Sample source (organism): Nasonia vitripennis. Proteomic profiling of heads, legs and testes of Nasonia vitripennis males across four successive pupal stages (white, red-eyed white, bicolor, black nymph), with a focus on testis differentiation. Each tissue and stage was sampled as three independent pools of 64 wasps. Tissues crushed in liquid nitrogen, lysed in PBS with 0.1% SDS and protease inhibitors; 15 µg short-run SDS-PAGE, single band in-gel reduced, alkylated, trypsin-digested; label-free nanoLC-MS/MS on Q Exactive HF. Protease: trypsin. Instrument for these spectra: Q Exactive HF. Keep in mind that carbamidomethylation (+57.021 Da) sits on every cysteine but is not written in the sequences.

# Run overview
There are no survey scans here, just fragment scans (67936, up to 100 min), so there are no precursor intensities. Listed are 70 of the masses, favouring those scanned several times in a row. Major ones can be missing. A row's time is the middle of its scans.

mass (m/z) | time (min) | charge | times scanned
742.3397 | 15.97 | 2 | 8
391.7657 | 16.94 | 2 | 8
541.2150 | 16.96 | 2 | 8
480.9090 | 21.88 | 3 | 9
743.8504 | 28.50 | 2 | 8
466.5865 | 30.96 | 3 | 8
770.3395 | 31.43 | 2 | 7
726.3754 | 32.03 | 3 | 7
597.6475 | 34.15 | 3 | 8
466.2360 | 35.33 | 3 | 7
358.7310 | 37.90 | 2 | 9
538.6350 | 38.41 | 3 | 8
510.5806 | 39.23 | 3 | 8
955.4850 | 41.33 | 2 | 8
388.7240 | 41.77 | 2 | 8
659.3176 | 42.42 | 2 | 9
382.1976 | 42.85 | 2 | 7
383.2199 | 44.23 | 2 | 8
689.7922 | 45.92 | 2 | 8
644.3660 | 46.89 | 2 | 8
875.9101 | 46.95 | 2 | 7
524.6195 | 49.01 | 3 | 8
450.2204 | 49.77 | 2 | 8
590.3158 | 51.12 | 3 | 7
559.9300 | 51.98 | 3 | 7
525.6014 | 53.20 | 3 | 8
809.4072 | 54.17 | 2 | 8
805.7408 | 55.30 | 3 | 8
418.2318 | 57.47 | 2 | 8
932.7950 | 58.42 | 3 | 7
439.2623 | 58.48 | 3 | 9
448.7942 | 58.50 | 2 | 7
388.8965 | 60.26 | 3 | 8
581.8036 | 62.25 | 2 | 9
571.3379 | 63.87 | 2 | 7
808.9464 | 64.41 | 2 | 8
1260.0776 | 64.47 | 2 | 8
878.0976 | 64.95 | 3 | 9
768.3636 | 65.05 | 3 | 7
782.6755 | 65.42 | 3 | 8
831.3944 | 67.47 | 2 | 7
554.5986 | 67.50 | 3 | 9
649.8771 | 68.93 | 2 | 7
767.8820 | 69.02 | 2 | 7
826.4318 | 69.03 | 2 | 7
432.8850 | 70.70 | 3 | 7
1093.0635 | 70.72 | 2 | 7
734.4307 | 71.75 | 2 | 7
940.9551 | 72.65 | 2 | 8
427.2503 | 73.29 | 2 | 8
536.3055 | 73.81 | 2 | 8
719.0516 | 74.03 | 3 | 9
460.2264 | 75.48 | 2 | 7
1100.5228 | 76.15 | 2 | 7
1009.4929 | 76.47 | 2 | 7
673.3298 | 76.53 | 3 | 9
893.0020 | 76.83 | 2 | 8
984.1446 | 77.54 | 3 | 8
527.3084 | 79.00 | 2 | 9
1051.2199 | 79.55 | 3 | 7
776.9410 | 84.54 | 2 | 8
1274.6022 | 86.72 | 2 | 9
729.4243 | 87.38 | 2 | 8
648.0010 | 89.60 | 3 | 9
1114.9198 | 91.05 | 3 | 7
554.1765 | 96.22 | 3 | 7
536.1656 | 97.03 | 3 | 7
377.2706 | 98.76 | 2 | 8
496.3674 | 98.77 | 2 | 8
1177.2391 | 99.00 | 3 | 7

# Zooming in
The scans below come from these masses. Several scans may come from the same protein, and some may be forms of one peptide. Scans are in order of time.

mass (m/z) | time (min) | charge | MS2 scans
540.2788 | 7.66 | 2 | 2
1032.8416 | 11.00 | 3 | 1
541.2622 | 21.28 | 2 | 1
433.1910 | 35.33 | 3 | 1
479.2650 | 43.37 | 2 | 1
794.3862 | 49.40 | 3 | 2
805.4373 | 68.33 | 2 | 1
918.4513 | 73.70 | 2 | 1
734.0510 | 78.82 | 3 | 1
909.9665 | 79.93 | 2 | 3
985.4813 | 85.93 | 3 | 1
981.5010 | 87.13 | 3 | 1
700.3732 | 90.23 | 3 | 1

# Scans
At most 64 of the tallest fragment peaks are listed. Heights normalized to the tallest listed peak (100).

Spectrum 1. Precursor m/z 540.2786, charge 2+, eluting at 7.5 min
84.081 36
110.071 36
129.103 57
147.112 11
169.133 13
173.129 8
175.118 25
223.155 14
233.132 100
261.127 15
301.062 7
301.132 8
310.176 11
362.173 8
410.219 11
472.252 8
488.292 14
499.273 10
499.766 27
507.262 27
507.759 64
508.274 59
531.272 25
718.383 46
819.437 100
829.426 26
Sequence: M[+15.9949]ITTEQGKR (98%)
Marked peaks: 84.081 [K-17 immonium] | 175.118 [y1] | 233.132 [a2] | 261.127 [b2] | 362.173 [b3] | 410.219 [y7^2] | 488.292 [y4] | 531.272 [precursor-18^2] | 718.383 [y6] | 819.437 [y7]

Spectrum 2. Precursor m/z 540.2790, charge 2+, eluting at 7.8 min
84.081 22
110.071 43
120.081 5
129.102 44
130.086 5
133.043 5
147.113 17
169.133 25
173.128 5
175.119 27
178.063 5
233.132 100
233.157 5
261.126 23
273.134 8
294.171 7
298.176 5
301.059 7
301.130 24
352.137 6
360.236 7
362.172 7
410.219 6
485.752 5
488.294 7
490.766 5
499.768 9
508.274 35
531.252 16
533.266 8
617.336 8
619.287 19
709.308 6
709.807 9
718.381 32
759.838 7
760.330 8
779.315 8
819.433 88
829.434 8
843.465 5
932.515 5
Same precursor as scan 1 and at about the same time. Shared peaks include that scan's b2, b3, y1, y4, y6, y7 and y7^2.
Sequence: M[+15.9949]ITTEQGKR (99%)
Marked peaks: 84.081 [K-17 immonium] | 175.119 [y1] | 233.132 [a2] | 261.126 [b2] | 298.176 [b3-64] | 360.236 [y3] | 362.172 [b3] | 410.219 [y7^2] | 488.294 [y4] | 617.336 [y5] | 718.381 [y6] | 819.433 [y7] | 932.515 [y8]

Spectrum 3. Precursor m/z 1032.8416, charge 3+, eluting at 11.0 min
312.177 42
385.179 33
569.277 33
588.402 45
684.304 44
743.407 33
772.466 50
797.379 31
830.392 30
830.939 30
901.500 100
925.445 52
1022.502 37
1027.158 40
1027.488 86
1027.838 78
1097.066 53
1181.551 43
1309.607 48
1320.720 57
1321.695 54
Sequence: LKQHQQQQQQQQQQQQQQLDEQHR (90%)
Marked peaks: 312.177 [y2] | 385.179 [int(QQQ)] | 569.277 [y4] | 684.304 [y5] | 797.379 [y6] | 925.445 [y7] | 1022.502 [b16^2] | 1027.158 [precursor-17^3] | 1027.488 [precursor-17^3+i] | 1181.551 [y9] | 1309.607 [y10]

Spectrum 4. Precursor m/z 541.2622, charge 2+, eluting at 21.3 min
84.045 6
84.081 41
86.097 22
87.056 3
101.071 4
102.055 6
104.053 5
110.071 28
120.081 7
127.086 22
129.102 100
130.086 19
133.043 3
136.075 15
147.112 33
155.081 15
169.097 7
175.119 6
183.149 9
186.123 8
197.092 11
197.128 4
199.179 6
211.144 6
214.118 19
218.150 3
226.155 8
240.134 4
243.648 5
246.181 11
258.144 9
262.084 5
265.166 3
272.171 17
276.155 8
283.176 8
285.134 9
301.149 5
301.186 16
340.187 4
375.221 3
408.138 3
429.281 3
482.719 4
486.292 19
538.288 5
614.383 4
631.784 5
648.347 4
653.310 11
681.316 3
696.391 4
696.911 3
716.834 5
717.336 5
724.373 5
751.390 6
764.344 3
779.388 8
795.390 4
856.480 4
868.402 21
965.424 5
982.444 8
Sequence: VNSQDYEVK (99%)
Marked peaks: 84.045 [E-18 immonium] | 84.081 [K-17 immonium] | 87.056 [N immonium] | 101.071 [Q immonium] | 102.055 [E immonium] | 129.102 [y1-18] | 130.086 [y1-17] | 136.075 [Y immonium] | 147.112 [y1] | 186.123 [a2] | 197.092 [b2-17] | 214.118 [b2] | 246.181 [y2] | 301.149 [b3] | 375.221 [y3] | 408.138 [int(DYE)] | 482.719 [y8-18^2] | 538.288 [y4] | 653.310 [y5] | 764.344 [y6-17] | 868.402 [y7] | 965.424 [y8-17] | 982.444 [y8]

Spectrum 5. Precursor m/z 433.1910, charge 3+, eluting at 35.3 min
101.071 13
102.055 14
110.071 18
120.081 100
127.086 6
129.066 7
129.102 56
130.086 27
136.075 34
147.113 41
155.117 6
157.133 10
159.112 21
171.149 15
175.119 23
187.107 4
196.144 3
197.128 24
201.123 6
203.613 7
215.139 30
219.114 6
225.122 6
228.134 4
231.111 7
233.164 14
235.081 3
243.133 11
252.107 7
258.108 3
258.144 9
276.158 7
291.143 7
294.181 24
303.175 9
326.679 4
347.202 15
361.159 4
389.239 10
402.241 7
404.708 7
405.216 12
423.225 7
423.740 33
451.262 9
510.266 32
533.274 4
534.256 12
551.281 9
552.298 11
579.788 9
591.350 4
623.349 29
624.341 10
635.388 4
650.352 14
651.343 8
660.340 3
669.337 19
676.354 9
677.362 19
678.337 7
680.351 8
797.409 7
Sequence: unassigned

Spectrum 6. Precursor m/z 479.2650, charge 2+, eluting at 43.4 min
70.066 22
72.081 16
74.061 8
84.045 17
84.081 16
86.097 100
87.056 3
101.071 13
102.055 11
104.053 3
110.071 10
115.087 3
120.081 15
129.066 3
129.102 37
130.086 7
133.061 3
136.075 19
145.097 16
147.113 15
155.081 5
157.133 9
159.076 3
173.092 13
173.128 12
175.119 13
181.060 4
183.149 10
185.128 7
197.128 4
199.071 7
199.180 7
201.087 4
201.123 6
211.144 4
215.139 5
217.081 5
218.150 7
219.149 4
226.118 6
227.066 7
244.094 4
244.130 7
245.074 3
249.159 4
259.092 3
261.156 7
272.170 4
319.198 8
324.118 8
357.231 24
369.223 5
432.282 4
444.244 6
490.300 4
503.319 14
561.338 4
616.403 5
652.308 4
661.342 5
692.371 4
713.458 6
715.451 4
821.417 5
Sequence: EDPLAITAK (99%)
Marked peaks: 70.066 [P immonium] | 74.061 [T immonium] | 84.045 [E-18 immonium] | 84.081 [K-17 immonium] | 86.097 [L/I immonium] | 102.055 [a1] | 129.102 [y1-18] | 130.086 [y1-17] | 145.097 [int(TA-28)] | 147.113 [y1] | 155.081 [int(TA-18)] | 157.133 [int(LA-28)] | 173.092 [int(TA)] | 183.149 [int(PL-28)] | 185.128 [int(LA)] | 197.128 [int(IT-18)] | 201.123 [y2-17] | 211.144 [int(PL)] | 215.139 [int(IT)] | 217.081 [a2] | 218.150 [y2] | 227.066 [b2-18] | 245.074 [b2] | 319.198 [y3] | 324.118 [b3-18] | 357.231 [y7^2] | 432.282 [y4] | 503.319 [y5] | 616.403 [y6] | 713.458 [y7]
Probable second peptide in the scan: LSADKVEMATLTR, charge 3, m/z 478.93; its peaks: 175.119 [y1] | 490.300 [y4] | 561.338 [y5] | 692.371 [y6] | 821.417 [y7]

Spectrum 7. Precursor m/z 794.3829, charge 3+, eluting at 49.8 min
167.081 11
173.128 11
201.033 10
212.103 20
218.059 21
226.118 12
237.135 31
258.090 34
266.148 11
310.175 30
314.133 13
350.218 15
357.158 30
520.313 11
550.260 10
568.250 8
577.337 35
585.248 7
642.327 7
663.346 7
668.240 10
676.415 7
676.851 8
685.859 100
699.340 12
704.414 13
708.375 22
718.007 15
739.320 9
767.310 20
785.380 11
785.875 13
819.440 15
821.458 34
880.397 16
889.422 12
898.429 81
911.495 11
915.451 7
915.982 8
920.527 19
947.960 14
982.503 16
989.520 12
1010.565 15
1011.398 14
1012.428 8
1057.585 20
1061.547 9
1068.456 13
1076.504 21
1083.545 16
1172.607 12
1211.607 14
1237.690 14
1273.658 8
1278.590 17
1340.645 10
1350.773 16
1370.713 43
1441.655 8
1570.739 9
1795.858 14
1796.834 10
Sequence: GTAPCVPQTEEGATYDAMLNKK (90%)
Marked peaks: 212.103 [b3-18] | 357.158 [int(PCV)] | 568.250 [b6-18] | 585.248 [int(PQTEE)] | 704.414 [y6] | 718.007 [y19^3] | 785.875 [y14^2] | 819.440 [y7] | 889.422 [y16-18^2] | 898.429 [y16^2] | 947.960 [y17^2] | 982.503 [y8] | 1076.504 [y19^2] | 1083.545 [y9] | 1211.607 [y11] | 1340.645 [y12] | 1570.739 [y14] | 1795.858 [y16]

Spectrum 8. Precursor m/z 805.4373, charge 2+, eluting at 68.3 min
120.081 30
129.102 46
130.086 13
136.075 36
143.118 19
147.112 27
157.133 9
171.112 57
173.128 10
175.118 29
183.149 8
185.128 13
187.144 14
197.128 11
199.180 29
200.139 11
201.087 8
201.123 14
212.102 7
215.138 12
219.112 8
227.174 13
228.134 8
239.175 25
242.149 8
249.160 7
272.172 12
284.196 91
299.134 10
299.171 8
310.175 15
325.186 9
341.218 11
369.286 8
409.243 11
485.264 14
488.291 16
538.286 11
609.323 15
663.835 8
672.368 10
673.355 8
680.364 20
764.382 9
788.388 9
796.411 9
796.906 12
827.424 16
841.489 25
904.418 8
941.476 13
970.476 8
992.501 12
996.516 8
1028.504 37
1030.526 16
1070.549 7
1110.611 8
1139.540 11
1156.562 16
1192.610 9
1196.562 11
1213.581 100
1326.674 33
Sequence: VAIIGQSNFAAEVYK (90%)
Marked peaks: 120.081 [F immonium] | 129.102 [y1-18] | 130.086 [y1-17] | 136.075 [Y immonium] | 143.118 [a2] | 147.112 [y1] | 157.133 [int(AI-28)] | 171.112 [b2] | 185.128 [int(AI)] | 199.180 [int(II-28)] | 201.087 [int(AE)] | 219.112 [int(FA)] | 227.174 [int(II)] | 284.196 [b3] | 299.171 [int(IGQ)] | 310.175 [y2] | 409.243 [y3] | 538.286 [y4] | 609.323 [y5] | 663.835 [y12^2] | 680.364 [y6] | 827.424 [y7] | 941.476 [y8] | 1028.504 [y9] | 1139.540 [y10-17] | 1156.562 [y10] | 1196.562 [y11-17] | 1213.581 [y11] | 1326.674 [y12]

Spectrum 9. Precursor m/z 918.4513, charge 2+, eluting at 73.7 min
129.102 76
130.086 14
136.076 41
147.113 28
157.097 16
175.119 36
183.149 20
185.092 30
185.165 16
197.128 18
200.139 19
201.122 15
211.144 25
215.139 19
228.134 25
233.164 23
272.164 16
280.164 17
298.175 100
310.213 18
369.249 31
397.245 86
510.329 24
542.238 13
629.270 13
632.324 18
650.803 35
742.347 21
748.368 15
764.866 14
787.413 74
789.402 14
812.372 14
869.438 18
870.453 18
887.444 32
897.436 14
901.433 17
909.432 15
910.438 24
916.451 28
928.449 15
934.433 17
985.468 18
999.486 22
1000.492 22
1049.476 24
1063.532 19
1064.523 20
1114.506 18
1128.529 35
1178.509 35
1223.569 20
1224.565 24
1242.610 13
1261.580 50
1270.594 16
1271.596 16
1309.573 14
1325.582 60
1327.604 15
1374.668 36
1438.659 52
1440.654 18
Sequence: SPLVIFEDADM[+15.9949]QQAVR selected as M+1 (99%)
Marked peaks: 157.097 [a2] | 175.119 [y1] | 185.092 [b2] | 280.164 [b3-18] | 298.175 [b3] | 310.213 [int(PLV)] | 369.249 [a4] | 397.245 [b4] | 510.329 [b5] | 909.432 [precursor-17^2] | 934.433 [y8] | 985.468 [y9-64] | 1049.476 [y9] | 1114.506 [y10-64] | 1178.509 [y10] | 1261.580 [y11-64] | 1325.582 [y11] | 1374.668 [y12-64] | 1438.659 [y12]

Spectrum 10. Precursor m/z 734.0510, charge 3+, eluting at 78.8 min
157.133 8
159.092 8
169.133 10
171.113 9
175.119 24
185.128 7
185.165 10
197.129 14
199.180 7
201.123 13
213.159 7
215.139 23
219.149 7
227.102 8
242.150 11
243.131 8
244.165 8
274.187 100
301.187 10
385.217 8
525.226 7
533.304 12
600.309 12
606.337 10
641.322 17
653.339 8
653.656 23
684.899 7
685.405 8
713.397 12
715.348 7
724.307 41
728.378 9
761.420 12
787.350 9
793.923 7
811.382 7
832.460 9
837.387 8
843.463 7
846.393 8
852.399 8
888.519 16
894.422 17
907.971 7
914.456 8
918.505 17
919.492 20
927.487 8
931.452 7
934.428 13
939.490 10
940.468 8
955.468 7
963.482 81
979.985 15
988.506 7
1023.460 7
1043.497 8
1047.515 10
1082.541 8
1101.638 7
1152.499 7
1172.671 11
Sequence: RLDRPGFYFEPTIFADVR selected as M+1 (60%); or none of these (40%)
Marked peaks: 175.119 [y1] | 274.187 [y2] | 385.217 [b3] | 641.322 [b10^2] | 907.971 [y15^2] | 918.505 [y8] | 963.482 [b16^2] | 988.506 [b8-17]

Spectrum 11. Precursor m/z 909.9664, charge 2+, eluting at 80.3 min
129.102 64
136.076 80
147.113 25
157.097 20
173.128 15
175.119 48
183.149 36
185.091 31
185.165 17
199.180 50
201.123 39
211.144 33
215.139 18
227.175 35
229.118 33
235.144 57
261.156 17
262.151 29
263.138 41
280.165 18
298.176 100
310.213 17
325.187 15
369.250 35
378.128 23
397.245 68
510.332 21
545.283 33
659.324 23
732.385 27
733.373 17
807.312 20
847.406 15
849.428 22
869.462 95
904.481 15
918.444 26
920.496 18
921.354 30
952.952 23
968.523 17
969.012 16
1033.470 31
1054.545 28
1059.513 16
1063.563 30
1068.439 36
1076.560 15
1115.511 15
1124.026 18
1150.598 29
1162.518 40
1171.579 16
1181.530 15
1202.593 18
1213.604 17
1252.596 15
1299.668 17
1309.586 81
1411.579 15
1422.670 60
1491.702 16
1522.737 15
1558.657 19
Sequence: SPLVIFEDADMQQAVR (90%)
Marked peaks: 157.097 [a2] | 175.119 [y1] | 185.091 [b2] | 280.165 [b3-18] | 298.176 [b3] | 310.213 [int(PLV)] | 369.250 [a4] | 397.245 [b4] | 510.332 [b5] | 732.385 [y6] | 847.406 [y7] | 918.444 [y8] | 1033.470 [y9] | 1162.518 [y10] | 1309.586 [y11] | 1422.670 [y12]

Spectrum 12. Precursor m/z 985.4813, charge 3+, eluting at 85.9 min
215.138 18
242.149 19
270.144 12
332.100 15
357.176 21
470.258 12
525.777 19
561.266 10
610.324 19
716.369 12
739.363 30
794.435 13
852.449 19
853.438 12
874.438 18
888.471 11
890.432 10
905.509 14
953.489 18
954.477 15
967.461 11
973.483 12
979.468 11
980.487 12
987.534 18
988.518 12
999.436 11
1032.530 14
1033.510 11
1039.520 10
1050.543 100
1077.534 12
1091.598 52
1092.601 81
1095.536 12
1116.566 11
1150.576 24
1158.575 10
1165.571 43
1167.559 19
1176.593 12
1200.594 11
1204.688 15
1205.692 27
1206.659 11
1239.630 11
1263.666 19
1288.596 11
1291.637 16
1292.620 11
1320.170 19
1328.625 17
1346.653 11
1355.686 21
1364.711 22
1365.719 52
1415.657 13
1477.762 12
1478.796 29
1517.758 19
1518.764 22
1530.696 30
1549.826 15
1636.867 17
Sequence: SSLSIQFVEGQFVDSYDPTIENTFTK selected as M+2 (90%)
Marked peaks: 270.144 [b3-18] | 357.176 [b4-18] | 470.258 [b5-18] | 525.777 [y9^2] | 610.324 [y5] | 739.363 [y6] | 852.449 [y7] | 953.489 [y8] | 973.483 [b9-18] | 1032.530 [y9-18] | 1033.510 [y9-17] | 1050.543 [y9] | 1095.536 [y19^2] | 1158.575 [b11-18] | 1165.571 [y10] | 1176.593 [b11] | 1328.625 [y11] | 1415.657 [y12] | 1530.696 [y13]

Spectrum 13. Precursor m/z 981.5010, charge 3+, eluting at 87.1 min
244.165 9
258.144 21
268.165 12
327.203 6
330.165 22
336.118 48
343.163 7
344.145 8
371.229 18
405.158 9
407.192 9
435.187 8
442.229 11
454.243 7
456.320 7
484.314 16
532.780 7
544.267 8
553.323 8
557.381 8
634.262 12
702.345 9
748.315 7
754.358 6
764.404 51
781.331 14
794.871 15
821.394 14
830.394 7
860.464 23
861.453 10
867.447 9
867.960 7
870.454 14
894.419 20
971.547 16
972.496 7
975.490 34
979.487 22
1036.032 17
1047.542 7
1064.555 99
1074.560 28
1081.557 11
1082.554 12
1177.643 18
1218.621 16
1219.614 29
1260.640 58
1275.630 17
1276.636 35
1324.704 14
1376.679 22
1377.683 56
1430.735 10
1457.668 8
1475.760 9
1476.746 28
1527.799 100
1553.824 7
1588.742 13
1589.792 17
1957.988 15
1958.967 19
Sequence: SIEVDLNVLPFCTQFIPMEVINHPK selected as M+2 (80%); or SIEVDLN[+0.9840]VLPFCTQFIPMEVINHPK selected as M+1 (10%)
Marked peaks under the best match: 244.165 [y2] | 327.203 [int(LNV)] | 330.165 [b3] | 343.163 [int(DLN)] | 344.145 [int(EVD)] | 405.158 [int(PFC)] | 442.229 [int(VDLN)] | 532.780 [y9^2] | 544.267 [b5] | 634.262 [int(PFCTQ)] | 754.358 [b7-17] | 781.331 [int(PFCTQF)] | 870.454 [b8] | 979.487 [y16^2] | 1036.032 [y17^2] | 1047.542 [y9-17] | 1064.555 [y9] | 1177.643 [y10] | 1324.704 [y11] | 1553.824 [y13] | 1957.988 [y16]

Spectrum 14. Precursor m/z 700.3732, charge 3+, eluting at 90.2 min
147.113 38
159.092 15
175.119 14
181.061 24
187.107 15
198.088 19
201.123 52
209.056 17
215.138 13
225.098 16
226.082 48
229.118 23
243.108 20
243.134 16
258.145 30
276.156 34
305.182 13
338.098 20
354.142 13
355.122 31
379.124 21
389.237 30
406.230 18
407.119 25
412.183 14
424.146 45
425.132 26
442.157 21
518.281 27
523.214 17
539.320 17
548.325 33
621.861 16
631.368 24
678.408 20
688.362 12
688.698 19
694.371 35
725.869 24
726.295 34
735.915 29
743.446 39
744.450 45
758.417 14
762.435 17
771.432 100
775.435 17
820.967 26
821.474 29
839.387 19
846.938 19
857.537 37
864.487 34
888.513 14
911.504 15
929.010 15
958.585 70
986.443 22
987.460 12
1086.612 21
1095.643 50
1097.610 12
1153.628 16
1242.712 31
Sequence: QNESVADIFHTLLIEIEK (99%)
Marked peaks: 147.113 [y1] | 187.107 [int(SV)] | 201.123 [int(DI-28)] | 215.138 [int(TL)] | 225.098 [b2-18] | 226.082 [b2-17] | 229.118 [int(DI)] | 243.108 [b2] | 243.134 [int(IE)] | 258.145 [y2-18] | 276.156 [y2] | 354.142 [b3-18] | 355.122 [b3-17] | 389.237 [y3] | 442.157 [b4-17] | 518.281 [y4] | 539.320 [y9-18^2] | 548.325 [y9^2] | 621.861 [y10^2] | 631.368 [y5] | 678.408 [y11^2] | 694.371 [precursor-18^3] | 725.869 [b13-18^2] | 735.915 [y12^2] | 744.450 [y6] | 762.435 [y13-18^2] | 771.432 [y13^2] | 820.967 [y14^2] | 821.474 [y14^2+i] | 839.387 [b8-18] | 846.938 [b15-18^2] | 857.537 [y7] | 864.487 [y15^2] | 929.010 [y16^2] | 958.585 [y8] | 1095.643 [y9] | 1242.712 [y10]

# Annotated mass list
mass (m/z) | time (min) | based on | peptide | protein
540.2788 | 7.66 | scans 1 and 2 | M[+15.9949]ITTEQGKR | Rheb (A0A7M7LTR9)
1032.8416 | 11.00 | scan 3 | LKQHQQQQQQQQQQQQQQLDEQHR | PH and SEC7 domain-containing protein 4 (A0A7M7H3B7)
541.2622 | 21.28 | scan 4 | VNSQDYEVK | Rheb (A0A7M7LTR9)
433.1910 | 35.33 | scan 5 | unassigned | -
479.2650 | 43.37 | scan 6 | EDPLAITAK | 10-formyltetrahydrofolate dehydrogenase (A0A7M7G7T3)
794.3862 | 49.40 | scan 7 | GTAPCVPQTEEGATYDAMLNKK | 10-formyltetrahydrofolate dehydrogenase (A0A7M7G7T3)
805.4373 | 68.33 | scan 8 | VAIIGQSNFAAEVYK | 10-formyltetrahydrofolate dehydrogenase (A0A7M7G7T3)
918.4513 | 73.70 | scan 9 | SPLVIFEDADM[+15.9949]QQAVR selected as M+1 | 10-formyltetrahydrofolate dehydrogenase (A0A7M7G7T3)
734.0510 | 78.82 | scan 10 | RLDRPGFYFEPTIFADVR selected as M+1 (uncertain) | 10-formyltetrahydrofolate dehydrogenase (A0A7M7G7T3), if the peptide is right
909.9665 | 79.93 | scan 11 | SPLVIFEDADMQQAVR | 10-formyltetrahydrofolate dehydrogenase (A0A7M7G7T3)
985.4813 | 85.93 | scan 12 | SSLSIQFVEGQFVDSYDPTIENTFTK selected as M+2 | Rheb (A0A7M7LTR9)
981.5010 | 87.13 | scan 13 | SIEVDLNVLPFCTQFIPMEVINHPK selected as M+2 (uncertain) | 10-formyltetrahydrofolate dehydrogenase (A0A7M7G7T3)
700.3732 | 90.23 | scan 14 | QNESVADIFHTLLIEIEK | Rheb (A0A7M7LTR9)

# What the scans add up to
- Scans 1, 2, 4, 12 and 14: 4 peptides of Rheb (100113870, A0A7M7LTR9). These scans cover residues 19-44, 48-56, 127-135 and 151-168 of its 182 residues.
- Scans 6, 7, 8, 9, 11 and 13: 5 peptides of 10-formyltetrahydrofolate dehydrogenase (100119020, A0A7M7G7T3). These scans cover residues 6-20, 42-50, 78-102, 189-210 and 678-693 of its 902 residues. Scan 10 may belong here too.